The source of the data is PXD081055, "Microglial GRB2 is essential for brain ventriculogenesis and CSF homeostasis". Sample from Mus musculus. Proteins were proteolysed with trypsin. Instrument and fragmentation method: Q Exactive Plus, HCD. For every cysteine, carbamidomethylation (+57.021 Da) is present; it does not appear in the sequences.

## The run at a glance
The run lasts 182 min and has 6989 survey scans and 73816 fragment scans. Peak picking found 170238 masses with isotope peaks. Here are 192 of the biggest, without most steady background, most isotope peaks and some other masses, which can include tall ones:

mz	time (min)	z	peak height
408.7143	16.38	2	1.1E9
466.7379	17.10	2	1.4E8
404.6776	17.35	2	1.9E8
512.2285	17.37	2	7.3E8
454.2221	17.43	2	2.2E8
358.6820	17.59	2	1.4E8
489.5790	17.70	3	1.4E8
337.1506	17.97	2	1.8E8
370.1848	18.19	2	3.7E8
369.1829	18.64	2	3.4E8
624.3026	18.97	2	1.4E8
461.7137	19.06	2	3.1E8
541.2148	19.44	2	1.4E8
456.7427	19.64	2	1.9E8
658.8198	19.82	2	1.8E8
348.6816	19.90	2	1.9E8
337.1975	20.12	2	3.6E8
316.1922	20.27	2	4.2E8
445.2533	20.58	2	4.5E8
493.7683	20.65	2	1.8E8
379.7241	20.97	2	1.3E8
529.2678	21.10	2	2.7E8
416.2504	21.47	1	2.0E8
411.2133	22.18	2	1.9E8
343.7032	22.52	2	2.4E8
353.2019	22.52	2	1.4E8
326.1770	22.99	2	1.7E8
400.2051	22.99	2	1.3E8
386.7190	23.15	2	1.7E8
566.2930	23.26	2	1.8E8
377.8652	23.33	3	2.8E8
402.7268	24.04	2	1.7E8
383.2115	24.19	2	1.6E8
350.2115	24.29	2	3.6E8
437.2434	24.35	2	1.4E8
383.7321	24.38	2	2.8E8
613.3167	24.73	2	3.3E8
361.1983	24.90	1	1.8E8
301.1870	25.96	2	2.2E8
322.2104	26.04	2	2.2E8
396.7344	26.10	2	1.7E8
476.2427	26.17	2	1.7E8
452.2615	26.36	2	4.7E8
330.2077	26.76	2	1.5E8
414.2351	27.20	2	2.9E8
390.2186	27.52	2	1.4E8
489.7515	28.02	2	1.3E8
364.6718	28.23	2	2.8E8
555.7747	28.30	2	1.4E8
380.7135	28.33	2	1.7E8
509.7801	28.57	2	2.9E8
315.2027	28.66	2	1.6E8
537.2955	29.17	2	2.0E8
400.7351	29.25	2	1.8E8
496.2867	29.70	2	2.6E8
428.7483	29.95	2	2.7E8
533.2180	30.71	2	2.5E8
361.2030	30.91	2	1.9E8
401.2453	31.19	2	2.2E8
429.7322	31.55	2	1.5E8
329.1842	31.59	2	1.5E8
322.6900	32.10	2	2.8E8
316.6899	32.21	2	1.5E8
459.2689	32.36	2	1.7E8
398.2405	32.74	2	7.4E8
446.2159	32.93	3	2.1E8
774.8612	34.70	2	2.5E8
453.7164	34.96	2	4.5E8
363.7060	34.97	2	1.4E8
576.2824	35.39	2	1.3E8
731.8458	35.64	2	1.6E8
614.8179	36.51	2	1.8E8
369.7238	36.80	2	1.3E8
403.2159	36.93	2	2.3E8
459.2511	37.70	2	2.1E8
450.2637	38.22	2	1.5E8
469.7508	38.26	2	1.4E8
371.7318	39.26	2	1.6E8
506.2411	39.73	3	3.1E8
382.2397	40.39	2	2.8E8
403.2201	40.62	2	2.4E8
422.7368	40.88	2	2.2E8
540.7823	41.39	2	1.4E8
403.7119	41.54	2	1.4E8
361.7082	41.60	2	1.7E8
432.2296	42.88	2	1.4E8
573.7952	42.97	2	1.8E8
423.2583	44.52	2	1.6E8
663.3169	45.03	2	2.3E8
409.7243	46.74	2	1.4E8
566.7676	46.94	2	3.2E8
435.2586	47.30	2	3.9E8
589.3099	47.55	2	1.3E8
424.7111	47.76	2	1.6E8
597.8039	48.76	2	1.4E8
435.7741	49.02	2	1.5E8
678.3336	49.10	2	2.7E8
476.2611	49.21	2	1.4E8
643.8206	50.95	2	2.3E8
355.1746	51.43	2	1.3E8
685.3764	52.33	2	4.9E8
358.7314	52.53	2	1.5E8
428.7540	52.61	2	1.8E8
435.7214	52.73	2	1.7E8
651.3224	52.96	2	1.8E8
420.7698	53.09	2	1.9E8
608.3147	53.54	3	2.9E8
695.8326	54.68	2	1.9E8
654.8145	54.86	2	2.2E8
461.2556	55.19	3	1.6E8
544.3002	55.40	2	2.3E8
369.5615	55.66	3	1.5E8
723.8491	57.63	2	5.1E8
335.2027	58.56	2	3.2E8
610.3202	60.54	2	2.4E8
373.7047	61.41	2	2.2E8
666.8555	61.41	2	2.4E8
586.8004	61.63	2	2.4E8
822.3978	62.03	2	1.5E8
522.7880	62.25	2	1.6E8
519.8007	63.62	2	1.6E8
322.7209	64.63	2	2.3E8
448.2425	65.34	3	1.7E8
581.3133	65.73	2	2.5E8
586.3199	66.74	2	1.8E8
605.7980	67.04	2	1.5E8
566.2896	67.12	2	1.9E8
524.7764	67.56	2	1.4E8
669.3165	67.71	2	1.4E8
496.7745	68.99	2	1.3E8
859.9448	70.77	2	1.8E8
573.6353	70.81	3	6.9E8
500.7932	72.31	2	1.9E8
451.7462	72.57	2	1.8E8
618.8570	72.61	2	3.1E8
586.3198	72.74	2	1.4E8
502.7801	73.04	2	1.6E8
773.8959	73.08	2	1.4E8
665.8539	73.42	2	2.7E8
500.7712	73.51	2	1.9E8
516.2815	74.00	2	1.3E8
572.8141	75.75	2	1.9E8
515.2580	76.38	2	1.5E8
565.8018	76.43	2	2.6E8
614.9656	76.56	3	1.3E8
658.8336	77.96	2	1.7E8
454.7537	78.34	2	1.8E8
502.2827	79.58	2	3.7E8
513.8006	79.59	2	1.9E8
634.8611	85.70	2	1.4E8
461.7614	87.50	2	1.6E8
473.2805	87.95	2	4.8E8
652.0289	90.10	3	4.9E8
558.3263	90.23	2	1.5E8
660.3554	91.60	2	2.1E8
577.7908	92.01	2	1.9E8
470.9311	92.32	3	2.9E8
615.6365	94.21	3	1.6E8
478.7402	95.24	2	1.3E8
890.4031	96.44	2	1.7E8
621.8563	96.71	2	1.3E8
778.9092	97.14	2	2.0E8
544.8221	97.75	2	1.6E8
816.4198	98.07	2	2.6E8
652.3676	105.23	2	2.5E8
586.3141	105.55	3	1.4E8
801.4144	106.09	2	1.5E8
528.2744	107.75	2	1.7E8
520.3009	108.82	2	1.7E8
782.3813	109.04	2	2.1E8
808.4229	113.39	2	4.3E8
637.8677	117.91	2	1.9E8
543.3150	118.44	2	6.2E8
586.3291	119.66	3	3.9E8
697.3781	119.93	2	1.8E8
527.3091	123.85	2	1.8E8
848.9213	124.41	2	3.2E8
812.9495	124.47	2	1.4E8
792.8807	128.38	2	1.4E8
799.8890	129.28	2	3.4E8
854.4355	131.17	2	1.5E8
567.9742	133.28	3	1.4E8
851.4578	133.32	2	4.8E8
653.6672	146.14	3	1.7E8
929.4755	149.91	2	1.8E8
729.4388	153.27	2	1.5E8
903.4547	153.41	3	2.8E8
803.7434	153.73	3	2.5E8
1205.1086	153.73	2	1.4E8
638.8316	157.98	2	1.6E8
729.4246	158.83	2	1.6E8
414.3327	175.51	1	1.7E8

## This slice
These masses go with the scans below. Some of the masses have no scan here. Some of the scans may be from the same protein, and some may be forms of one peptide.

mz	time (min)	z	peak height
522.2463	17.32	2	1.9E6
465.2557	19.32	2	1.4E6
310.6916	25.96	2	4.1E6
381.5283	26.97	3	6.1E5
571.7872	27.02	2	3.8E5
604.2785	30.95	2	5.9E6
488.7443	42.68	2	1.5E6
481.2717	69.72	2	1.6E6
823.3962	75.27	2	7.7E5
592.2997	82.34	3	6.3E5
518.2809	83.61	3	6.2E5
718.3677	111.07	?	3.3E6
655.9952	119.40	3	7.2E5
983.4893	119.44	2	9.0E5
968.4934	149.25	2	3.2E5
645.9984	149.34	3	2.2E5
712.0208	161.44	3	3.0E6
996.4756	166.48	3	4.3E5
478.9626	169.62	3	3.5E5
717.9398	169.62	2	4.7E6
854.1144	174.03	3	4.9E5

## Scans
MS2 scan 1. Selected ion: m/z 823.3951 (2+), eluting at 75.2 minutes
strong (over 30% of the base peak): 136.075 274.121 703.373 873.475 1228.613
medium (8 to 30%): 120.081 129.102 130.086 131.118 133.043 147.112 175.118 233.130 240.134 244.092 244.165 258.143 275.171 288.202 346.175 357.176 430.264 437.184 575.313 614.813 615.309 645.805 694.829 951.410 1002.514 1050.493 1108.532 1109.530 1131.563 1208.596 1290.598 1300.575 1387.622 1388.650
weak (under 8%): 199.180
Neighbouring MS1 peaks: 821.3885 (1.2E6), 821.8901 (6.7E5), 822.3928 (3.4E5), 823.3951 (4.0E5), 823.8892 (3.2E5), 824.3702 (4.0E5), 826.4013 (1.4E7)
Top candidate: GSICPEEGIGAGTELR
Posterior probability: 99%
Lower-ranked matches: none close
Protein: Matrilin-4 (Matn4, O89029)
Peaks accounted for: 175.12 -> y1; 288.20 -> y2; 575.31 -> y5; 703.37 -> y7; 873.48 -> y9; 1002.51 -> y10; 1131.56 -> y11; 1228.61 -> y12; 614.81 -> y12++; 1388.65 -> y13; 694.83 -> y13++; 258.14 -> b3; 240.13 -> b3-H2O; 274.12 -> internal-IC; 357.18 -> internal-EGIG; 133.04 -> imm(C(cam)); 615.31 -> y12++ isotope

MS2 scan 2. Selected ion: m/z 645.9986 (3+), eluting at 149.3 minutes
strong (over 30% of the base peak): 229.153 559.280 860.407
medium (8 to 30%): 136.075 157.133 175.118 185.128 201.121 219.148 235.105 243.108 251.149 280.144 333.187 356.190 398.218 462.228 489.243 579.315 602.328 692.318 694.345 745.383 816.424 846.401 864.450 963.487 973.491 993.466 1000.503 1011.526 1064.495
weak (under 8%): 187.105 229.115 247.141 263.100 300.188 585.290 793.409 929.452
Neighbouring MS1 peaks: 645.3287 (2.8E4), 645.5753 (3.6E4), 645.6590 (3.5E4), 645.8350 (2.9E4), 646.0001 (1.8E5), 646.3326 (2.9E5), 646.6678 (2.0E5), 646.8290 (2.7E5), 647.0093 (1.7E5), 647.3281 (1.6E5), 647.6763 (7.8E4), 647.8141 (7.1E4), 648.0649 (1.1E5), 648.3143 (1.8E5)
Top candidate: FVNQIVDFLDVSPEGTR
Posterior probability: 99%
Lower-ranked matches: none close
Protein: Matrilin-4 (Matn4, O89029)
Peaks accounted for: 175.12 -> y1; 333.19 -> y3; 462.23 -> y4; 559.28 -> y5; 280.14 -> y5++; 745.38 -> y7; 860.41 -> y8; 973.49 -> y9; 247.14 -> b2; 489.24 -> b4; 602.33 -> b5; 816.42 -> b7; 963.49 -> b8; 219.15 -> a2; 187.11 -> internal-VS; 201.12 -> internal-LD-CO; 229.12 -> internal-LD; 235.11 -> internal-DF-CO; 243.11 -> internal-NQ; 263.10 -> internal-DF; 356.19 -> internal-NQI

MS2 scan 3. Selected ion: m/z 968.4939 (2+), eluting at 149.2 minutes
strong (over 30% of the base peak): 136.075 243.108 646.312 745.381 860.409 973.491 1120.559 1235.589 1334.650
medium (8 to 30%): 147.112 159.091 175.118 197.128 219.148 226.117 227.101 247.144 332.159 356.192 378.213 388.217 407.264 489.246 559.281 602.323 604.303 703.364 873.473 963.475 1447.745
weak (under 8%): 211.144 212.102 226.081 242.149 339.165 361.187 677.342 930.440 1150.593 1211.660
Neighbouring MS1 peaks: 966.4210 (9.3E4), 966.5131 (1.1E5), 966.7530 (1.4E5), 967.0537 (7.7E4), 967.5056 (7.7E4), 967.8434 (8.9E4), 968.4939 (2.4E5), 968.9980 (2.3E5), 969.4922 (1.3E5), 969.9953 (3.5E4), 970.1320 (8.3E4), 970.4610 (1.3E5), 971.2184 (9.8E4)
The same neutral mass as scan 2, at another charge and at about the same time. Recurring here: scan 2's b4, b5, b8, y1, y5, y7, y8 and y9.
Top candidate: FVNQIVDFLDVSPEGTR
Posterior probability: 99%
Lower-ranked matches: none close
Protein: Matrilin-4 (Matn4, O89029)
Peaks accounted for: 175.12 -> y1; 559.28 -> y5; 646.31 -> y6; 745.38 -> y7; 860.41 -> y8; 973.49 -> y9; 1120.56 -> y10; 1235.59 -> y11; 1334.65 -> y12; 1447.75 -> y13; 247.14 -> b2; 361.19 -> b3; 489.25 -> b4; 602.32 -> b5; 963.48 -> b8; 219.15 -> a2; 227.10 -> internal-PE; 242.15 -> internal-QI; 243.11 -> internal-NQ; 356.19 -> internal-NQI

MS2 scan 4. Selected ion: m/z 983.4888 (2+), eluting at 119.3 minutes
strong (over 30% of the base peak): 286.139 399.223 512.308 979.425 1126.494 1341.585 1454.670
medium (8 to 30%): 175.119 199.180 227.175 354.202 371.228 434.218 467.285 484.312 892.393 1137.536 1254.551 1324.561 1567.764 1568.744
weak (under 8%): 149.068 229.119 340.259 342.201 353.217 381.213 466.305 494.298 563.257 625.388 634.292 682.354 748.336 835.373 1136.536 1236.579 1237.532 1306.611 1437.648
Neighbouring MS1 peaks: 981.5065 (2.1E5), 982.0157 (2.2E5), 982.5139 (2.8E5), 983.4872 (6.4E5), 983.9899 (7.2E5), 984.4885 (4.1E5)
Top candidate: LGDLLISQFSGSNAEQMR
Posterior probability: 99%
Lower-ranked matches: none close
Protein: Rho guanine nucleotide exchange factor 2 (Arhgef2, Q60875)
Peaks accounted for: 175.12 -> y1; 434.22 -> y3; 563.26 -> y4; 634.29 -> y5; 748.34 -> y6; 835.37 -> y7; 892.39 -> y8; 979.43 -> y9; 1126.49 -> y10; 1254.55 -> y11; 1341.59 -> y12; 1454.67 -> y13; 1567.76 -> y14; 286.14 -> b3; 399.22 -> b4; 512.31 -> b5; 625.39 -> b6; 1237.53 -> y11-NH3; 1324.56 -> y12-NH3; 1437.65 -> y13-NH3; 381.21 -> b4-H2O; 494.30 -> b5-H2O; 371.23 -> a4; 484.31 -> a5; 199.18 -> internal-LL-CO; 227.18 -> internal-LL; 229.12 -> internal-DL; 340.26 -> internal-LLI; 342.20 -> internal-DLL

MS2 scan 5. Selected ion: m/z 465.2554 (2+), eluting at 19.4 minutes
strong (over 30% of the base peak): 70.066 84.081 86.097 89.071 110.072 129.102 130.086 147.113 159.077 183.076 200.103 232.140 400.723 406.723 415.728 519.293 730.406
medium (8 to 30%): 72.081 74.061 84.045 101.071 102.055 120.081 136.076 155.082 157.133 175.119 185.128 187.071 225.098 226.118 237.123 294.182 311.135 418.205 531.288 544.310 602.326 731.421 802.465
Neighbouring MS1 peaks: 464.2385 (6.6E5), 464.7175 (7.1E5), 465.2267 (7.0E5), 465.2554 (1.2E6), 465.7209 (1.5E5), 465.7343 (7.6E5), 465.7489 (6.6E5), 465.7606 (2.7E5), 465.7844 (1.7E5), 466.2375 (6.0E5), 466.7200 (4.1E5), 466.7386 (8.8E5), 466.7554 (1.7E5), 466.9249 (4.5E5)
Top candidate: AQAEQAALK
Posterior probability: 90%
Lower-ranked matches: none close
Protein: Plectin (Plec, Q9QXS1)
Peaks accounted for: 147.11 -> y1; 730.41 -> y7; 200.10 -> b2; 129.10 -> y1-H2O; 130.09 -> y1-NH3; 183.08 -> b2-NH3; 84.05 -> imm(E-H2O); 84.08 -> imm(K-NH3); 86.10 -> imm(L/I); 101.07 -> imm(Q); 102.06 -> imm(E)

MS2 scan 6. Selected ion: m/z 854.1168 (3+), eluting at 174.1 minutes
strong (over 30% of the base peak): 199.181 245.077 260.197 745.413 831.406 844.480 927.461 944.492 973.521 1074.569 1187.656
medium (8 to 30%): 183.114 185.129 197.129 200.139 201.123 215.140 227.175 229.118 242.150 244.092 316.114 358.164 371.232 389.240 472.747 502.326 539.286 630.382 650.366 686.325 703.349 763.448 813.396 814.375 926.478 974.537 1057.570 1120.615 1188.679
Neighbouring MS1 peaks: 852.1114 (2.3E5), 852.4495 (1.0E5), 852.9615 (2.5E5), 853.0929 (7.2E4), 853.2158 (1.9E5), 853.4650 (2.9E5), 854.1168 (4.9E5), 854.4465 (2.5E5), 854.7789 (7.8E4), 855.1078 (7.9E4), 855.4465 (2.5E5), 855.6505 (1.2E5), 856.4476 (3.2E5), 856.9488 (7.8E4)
Top candidate: QVNTLM(ox)QLLDEALTEVDQIELK selected as M+1
Posterior probability: 99%
Lower-ranked matches: none close
Protein: Exocyst complex component 1 (Exoc1, Q8R3S6)
Peaks accounted for: 260.20 -> y2; 389.24 -> y3; 502.33 -> y4; 630.38 -> y5; 745.41 -> y6; 844.48 -> y7; 973.52 -> y8; 1074.57 -> y9; 1187.66 -> y10; 703.35 -> b6; 831.41 -> b7; 944.49 -> b8; 1057.57 -> b9; 371.23 -> y3-H2O; 539.29 -> b5-NH3; 686.33 -> b6-NH3; 813.40 -> b7-H2O; 814.38 -> b7-NH3; 926.48 -> b8-H2O; 927.46 -> b8-NH3; 200.14 -> a2; 185.13 -> internal-AL; 197.13 -> internal-TL-H2O; 199.18 -> internal-LL-CO; 201.12 -> internal-LD-CO; 215.14 -> internal-TL; 227.18 -> internal-LL; 229.12 -> internal-LD; 242.15 -> internal-QL; 244.09 -> internal-DQ; 245.08 -> internal-DE; 316.11 -> internal-DEA; 358.16 -> internal-LDE

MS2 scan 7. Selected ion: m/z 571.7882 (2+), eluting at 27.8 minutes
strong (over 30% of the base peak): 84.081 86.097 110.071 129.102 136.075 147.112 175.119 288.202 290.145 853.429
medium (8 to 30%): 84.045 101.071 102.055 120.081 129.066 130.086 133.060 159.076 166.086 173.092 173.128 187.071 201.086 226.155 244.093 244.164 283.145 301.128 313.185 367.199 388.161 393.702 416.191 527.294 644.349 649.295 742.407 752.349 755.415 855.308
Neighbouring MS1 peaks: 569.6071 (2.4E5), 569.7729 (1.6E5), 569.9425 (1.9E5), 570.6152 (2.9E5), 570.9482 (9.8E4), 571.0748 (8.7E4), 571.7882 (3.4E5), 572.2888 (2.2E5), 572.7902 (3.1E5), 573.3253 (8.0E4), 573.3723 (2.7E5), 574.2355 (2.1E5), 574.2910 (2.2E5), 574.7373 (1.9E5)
Top candidate: SLHRPFDDR
Posterior probability: 90%
Lower-ranked matches: none close
Protein: Rho guanine nucleotide exchange factor 2 (Arhgef2, Q60875)
Peaks accounted for: 175.12 -> y1; 290.15 -> y2; 649.30 -> y5; 853.43 -> b7; 173.13 -> a2; 86.10 -> imm(L/I); 110.07 -> imm(H); 120.08 -> imm(F)

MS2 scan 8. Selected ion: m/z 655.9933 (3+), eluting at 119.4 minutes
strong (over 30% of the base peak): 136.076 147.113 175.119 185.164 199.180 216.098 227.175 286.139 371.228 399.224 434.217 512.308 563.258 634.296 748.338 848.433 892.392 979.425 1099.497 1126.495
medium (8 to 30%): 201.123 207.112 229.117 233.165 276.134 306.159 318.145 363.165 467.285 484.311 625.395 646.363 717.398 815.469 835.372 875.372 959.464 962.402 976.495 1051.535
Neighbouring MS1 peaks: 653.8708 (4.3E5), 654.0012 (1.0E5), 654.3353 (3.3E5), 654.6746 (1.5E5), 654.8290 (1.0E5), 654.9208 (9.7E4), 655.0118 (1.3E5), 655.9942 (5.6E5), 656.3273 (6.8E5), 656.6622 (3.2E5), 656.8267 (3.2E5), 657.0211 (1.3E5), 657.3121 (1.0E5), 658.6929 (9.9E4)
The same neutral mass as scan 4, at another charge and at about the same time. Recurring here: scan 4's y3, y4, y5, y6, y7, y8, y9 and y10.
Top candidate: LGDLLISQFSGSNAEQMR
Posterior probability: 99%
Lower-ranked matches: none close
Protein: Rho guanine nucleotide exchange factor 2 (Arhgef2, Q60875)
Peaks accounted for: 175.12 -> y1; 306.16 -> y2; 434.22 -> y3; 563.26 -> y4; 634.30 -> y5; 748.34 -> y6; 835.37 -> y7; 892.39 -> y8; 979.43 -> y9; 1126.50 -> y10; 286.14 -> b3; 399.22 -> b4; 512.31 -> b5; 625.40 -> b6; 875.37 -> y8-NH3; 962.40 -> y9-NH3; 371.23 -> a4; 484.31 -> a5; 199.18 -> internal-LL-CO; 201.12 -> internal-IS; 216.10 -> internal-SQ; 227.18 -> internal-LL; 229.12 -> internal-DL; 276.13 -> internal-QF; 363.17 -> internal-SQF

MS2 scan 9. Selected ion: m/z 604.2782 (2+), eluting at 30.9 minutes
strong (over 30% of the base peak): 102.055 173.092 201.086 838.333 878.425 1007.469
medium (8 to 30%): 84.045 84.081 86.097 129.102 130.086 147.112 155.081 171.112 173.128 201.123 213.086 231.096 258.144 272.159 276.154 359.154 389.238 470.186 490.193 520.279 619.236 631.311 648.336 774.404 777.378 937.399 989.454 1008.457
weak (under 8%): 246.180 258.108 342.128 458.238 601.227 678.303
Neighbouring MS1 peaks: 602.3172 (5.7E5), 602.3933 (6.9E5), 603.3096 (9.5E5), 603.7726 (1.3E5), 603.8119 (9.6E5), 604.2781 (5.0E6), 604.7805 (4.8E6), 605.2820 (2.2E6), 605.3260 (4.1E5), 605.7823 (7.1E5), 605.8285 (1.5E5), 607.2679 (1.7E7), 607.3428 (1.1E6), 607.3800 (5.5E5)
Top candidate: AEETEQMIEK
Posterior probability: 99%
Lower-ranked matches: none close
Protein: Synaptic vesicle membrane protein VAT-1 homolog-like (Vat1l, Q80TB8)
Peaks accounted for: 147.11 -> y1; 276.15 -> y2; 389.24 -> y3; 520.28 -> y4; 648.34 -> y5; 777.38 -> y6; 878.43 -> y7; 1007.47 -> y8; 201.09 -> b2; 129.10 -> y1-H2O; 130.09 -> y1-NH3; 258.14 -> y2-H2O; 631.31 -> y5-NH3; 989.45 -> y8-H2O; 173.09 -> a2; 213.09 -> internal-ET-H2O; 231.10 -> internal-ET; 258.11 -> internal-EQ; 359.15 -> internal-TEQ; 490.19 -> internal-TEQM; 84.05 -> imm(E-H2O); 84.08 -> imm(K-NH3); 86.10 -> imm(L/I); 102.06 -> imm(E)
Likely also present: SLAVCEESSAR (2+), giving 201.12 -> b2; 272.16 -> b3; 678.30 -> y6; 838.33 -> y7; 937.40 -> y8

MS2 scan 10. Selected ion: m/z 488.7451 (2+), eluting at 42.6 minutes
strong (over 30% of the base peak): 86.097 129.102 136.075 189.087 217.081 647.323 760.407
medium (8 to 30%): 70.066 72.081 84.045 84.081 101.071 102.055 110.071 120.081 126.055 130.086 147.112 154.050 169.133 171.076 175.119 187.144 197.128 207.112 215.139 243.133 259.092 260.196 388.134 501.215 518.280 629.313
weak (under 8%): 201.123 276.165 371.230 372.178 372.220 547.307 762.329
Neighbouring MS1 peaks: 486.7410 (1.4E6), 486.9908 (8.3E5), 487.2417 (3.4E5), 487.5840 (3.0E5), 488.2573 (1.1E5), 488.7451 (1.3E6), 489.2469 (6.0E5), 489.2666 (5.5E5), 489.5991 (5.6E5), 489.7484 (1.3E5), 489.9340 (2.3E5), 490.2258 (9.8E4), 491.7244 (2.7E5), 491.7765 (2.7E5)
Top candidate: SELEEELK
Posterior probability: 70%
Lower-ranked matches: SEIEEELK [30%]
Leucine and isoleucine cannot be told apart here.
Protein: a variant or close relative of Isoform 2 of Tropomyosin alpha-3 chain (Tpm3, P21107-2)
Peaks accounted for, assuming the first: 147.11 -> y1; 260.20 -> y2; 518.28 -> y4; 647.32 -> y5; 760.41 -> y6; 217.08 -> b2; 129.10 -> y1-H2O; 130.09 -> y1-NH3; 371.23 -> y3-H2O; 629.31 -> y5-H2O; 189.09 -> a2; 215.14 -> internal-EL-CO; 243.13 -> internal-EL; 259.09 -> internal-EE; 372.18 -> internal-ELE; 388.13 -> internal-EEE; 501.22 -> internal-ELEE; 84.05 -> imm(E-H2O); 84.08 -> imm(K-NH3); 86.10 -> imm(L/I); 102.06 -> imm(E)

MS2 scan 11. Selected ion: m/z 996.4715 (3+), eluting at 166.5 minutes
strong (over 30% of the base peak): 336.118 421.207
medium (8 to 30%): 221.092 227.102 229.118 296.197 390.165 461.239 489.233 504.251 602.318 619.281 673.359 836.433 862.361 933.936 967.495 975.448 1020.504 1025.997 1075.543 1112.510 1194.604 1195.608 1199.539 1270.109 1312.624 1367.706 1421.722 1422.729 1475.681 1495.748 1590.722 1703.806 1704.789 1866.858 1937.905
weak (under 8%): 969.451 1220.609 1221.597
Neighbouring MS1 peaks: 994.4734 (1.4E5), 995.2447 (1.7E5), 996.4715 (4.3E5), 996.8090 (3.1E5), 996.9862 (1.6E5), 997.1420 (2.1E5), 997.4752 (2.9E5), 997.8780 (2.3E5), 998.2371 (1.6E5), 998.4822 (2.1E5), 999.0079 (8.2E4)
Top candidate: YGDIPEYVLAYIDYLSHLNEDNNTR
Posterior probability: 99%
Lower-ranked matches: none close
Protein: Cleavage stimulation factor subunit 3 (Cstf3, Q99LI7)
Peaks accounted for: 504.25 -> y4; 619.28 -> y5; 862.36 -> y7; 975.45 -> y8; 1112.51 -> y9; 1199.54 -> y10; 1312.62 -> y11; 1475.68 -> y12; 1590.72 -> y13; 1703.81 -> y14; 1866.86 -> y15; 933.94 -> y15++; 1937.91 -> y16; 969.45 -> y16++; 1026.00 -> y17++; 1075.54 -> y18++; 1221.60 -> y20++; 1270.11 -> y21++; 221.09 -> b2; 336.12 -> b3; 227.10 -> internal-PE; 229.12 -> internal-DI; 390.17 -> internal-PEY; 489.23 -> internal-PEYV; 602.32 -> internal-PEYVL; 673.36 -> internal-PEYVLA

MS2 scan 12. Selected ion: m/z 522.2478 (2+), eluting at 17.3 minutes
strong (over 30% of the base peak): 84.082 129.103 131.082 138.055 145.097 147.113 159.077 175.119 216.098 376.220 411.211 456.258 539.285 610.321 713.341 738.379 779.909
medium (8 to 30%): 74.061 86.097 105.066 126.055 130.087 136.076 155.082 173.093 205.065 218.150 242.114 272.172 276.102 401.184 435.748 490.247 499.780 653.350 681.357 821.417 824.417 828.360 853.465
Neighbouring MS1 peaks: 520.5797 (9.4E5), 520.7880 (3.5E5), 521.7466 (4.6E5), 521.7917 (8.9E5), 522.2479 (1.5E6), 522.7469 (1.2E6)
Top candidate: SAM(ox)GAAYGTAK
Posterior probability: 99%
Lower-ranked matches: none close
Protein: V-type proton ATPase 16 kDa proteolipid subunit c (Atp6v0c, P63082)
Peaks accounted for: 147.11 -> y1; 218.15 -> y2; 376.22 -> y4; 539.29 -> y5; 610.32 -> y6; 681.36 -> y7; 738.38 -> y8; 159.08 -> b2; 129.10 -> y1-H2O; 130.09 -> y1-NH3; 821.42 -> y9-CH4SO; 242.11 -> b3-CH4SO; 131.08 -> a2; 490.25 -> prec-CH4SO++; 276.10 -> internal-AM(ox)G; 74.06 -> imm(T); 84.08 -> imm(K-NH3); 136.08 -> imm(Y)

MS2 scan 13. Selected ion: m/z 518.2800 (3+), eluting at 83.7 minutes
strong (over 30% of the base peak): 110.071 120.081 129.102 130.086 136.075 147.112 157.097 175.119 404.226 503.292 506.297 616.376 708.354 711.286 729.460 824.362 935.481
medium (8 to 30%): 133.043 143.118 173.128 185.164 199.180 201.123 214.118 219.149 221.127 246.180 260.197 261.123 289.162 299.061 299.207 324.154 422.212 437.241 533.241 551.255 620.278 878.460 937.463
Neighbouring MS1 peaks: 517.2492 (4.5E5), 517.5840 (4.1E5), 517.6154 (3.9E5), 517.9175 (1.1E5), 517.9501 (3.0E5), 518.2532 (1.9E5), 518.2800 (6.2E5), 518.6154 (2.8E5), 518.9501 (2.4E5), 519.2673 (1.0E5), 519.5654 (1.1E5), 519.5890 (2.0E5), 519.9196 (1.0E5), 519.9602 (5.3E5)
Top candidate: HGVQECILLVTQR
Posterior probability: 99%
Lower-ranked matches: none close
Protein: Rho guanine nucleotide exchange factor 2 (Arhgef2, Q60875)
Peaks accounted for: 175.12 -> y1; 404.23 -> y3; 503.29 -> y4; 616.38 -> y5; 729.46 -> y6; 422.21 -> b4; 551.26 -> b5; 711.29 -> b6; 824.36 -> b7; 533.24 -> b5-H2O; 110.07 -> imm(H); 133.04 -> imm(C(cam))

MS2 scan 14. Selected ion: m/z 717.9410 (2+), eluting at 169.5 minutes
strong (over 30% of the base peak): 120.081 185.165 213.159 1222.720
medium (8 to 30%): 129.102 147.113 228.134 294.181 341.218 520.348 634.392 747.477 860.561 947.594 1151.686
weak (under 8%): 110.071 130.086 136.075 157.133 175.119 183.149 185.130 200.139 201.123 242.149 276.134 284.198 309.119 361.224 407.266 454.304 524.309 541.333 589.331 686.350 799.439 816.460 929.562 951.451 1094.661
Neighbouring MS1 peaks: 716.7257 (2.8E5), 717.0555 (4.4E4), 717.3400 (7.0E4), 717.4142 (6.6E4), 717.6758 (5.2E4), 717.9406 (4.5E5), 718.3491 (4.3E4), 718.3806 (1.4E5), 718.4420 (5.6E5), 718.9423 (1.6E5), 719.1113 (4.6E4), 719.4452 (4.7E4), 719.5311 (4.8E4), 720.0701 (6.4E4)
Top candidate: VIAGFSLLNLLFK
Posterior probability: 99%
Lower-ranked matches: none close
Protein: Synaptic vesicle membrane protein VAT-1 homolog-like (Vat1l, Q80TB8)
Peaks accounted for: 147.11 -> y1; 294.18 -> y2; 407.27 -> y3; 520.35 -> y4; 634.39 -> y5; 747.48 -> y6; 860.56 -> y7; 947.59 -> y8; 1094.66 -> y9; 1151.69 -> y10; 1222.72 -> y11; 213.16 -> b2; 284.20 -> b3; 341.22 -> b4; 129.10 -> y1-H2O; 130.09 -> y1-NH3; 185.17 -> a2; 157.13 -> internal-IA-CO; 185.13 -> internal-IA; 200.14 -> internal-LN-CO; 201.12 -> internal-SL; 228.13 -> internal-LN; 242.15 -> internal-IAG; 276.13 -> internal-AGF; 454.30 -> internal-LLNL; 120.08 -> imm(F)

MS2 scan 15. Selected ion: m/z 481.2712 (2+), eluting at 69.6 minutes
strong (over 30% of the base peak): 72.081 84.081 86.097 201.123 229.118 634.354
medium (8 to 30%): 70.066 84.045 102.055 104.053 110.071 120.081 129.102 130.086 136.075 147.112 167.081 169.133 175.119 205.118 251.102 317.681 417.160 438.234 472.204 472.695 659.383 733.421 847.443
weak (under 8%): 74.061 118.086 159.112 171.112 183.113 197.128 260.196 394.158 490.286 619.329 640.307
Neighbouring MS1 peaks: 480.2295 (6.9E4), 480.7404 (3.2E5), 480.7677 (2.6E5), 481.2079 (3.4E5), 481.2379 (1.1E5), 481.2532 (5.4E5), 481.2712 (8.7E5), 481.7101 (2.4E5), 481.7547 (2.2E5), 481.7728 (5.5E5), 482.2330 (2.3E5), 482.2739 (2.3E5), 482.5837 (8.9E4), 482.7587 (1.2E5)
Top candidate: VEVPVGSFK
Posterior probability: 99%
Lower-ranked matches: none close
Protein: Plectin (Plec, Q9QXS1)
Peaks accounted for: 147.11 -> y1; 438.23 -> y4; 634.35 -> y6; 317.68 -> y6++; 733.42 -> y7; 229.12 -> b2; 129.10 -> y1-H2O; 130.09 -> y1-NH3; 201.12 -> a2; 169.13 -> internal-VP-CO; 197.13 -> internal-VP; 70.07 -> imm(P); 72.08 -> imm(V); 84.05 -> imm(E-H2O); 84.08 -> imm(K-NH3); 102.06 -> imm(E); 120.08 -> imm(F)

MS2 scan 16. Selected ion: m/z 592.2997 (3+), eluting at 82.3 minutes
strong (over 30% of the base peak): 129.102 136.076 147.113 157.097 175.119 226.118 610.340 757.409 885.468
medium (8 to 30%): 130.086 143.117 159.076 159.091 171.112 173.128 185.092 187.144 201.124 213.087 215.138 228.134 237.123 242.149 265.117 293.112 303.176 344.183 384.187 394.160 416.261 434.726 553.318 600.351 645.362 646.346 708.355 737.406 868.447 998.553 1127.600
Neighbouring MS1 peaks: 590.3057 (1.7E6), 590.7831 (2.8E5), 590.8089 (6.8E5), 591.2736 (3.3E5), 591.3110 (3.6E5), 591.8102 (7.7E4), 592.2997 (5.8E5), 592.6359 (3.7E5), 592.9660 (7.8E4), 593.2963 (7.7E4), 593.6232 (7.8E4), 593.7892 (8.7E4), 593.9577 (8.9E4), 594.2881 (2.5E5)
Top candidate: SPQATYEIQFGHLQR
Posterior probability: 99%
Lower-ranked matches: none close
Protein: Alpha-mannosidase 2C1 (Man2c1, Q91W89)
Peaks accounted for: 175.12 -> y1; 303.18 -> y2; 416.26 -> y3; 553.32 -> y4; 610.34 -> y5; 757.41 -> y6; 885.47 -> y7; 998.55 -> y8; 1127.60 -> y9; 185.09 -> b2; 384.19 -> b4; 868.45 -> y7-NH3; 434.73 -> y7-NH3++; 157.10 -> a2; 226.12 -> internal-PQ; 237.12 -> internal-TY-CO; 242.15 -> internal-IQ; 265.12 -> internal-TY; 293.11 -> internal-YE; 394.16 -> internal-TYE; 136.08 -> imm(Y)

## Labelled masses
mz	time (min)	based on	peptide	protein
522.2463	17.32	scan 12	SAM(ox)GAAYGTAK	Atp6v0c
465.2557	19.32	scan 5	AQAEQAALK	Plec
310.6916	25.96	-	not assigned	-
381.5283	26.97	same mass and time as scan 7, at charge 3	SLHRPFDDR	Arhgef2
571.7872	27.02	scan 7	SLHRPFDDR	Arhgef2
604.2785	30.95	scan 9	AEETEQMIEK	Vat1l
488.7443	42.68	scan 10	SELEEELK (I or L uncertain)	a variant or close relative of Tpm3
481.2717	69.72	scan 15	VEVPVGSFK	Plec
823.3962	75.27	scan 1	GSICPEEGIGAGTELR	Matn4
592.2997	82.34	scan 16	SPQATYEIQFGHLQR	Man2c1
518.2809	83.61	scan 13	HGVQECILLVTQR	Arhgef2
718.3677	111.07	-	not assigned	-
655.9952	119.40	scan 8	LGDLLISQFSGSNAEQMR	Arhgef2
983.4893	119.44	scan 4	LGDLLISQFSGSNAEQMR	Arhgef2
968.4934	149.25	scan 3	FVNQIVDFLDVSPEGTR	Matn4
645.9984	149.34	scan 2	FVNQIVDFLDVSPEGTR	Matn4
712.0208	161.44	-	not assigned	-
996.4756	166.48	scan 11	YGDIPEYVLAYIDYLSHLNEDNNTR	Cstf3
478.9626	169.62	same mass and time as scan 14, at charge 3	VIAGFSLLNLLFK	Vat1l
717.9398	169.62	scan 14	VIAGFSLLNLLFK	Vat1l
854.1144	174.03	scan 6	QVNTLM(ox)QLLDEALTEVDQIELK selected as M+1	Exoc1

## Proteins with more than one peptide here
- Scans 1, 2 and 3: 2 peptides of Matrilin-4 (Matn4, O89029). These scans cover residues 410-426 and 565-580 of its 624 residues.
- Scans 4, 7, 8 and 13: 3 peptides of Rho guanine nucleotide exchange factor 2 (Arhgef2, Q60875). These scans cover residues 319-336, 379-391 and 916-924 of its 985 residues.
- Scans 5 and 15: 2 peptides of Plectin (Plec, Q9QXS1). These scans cover residues 2295-2303 and 3383-3391 of its 4691 residues.
- Scans 9 and 14: 2 peptides of Synaptic vesicle membrane protein VAT-1 homolog-like (Vat1l, Q80TB8). These scans cover residues 9-18 and 310-322 of its 417 residues.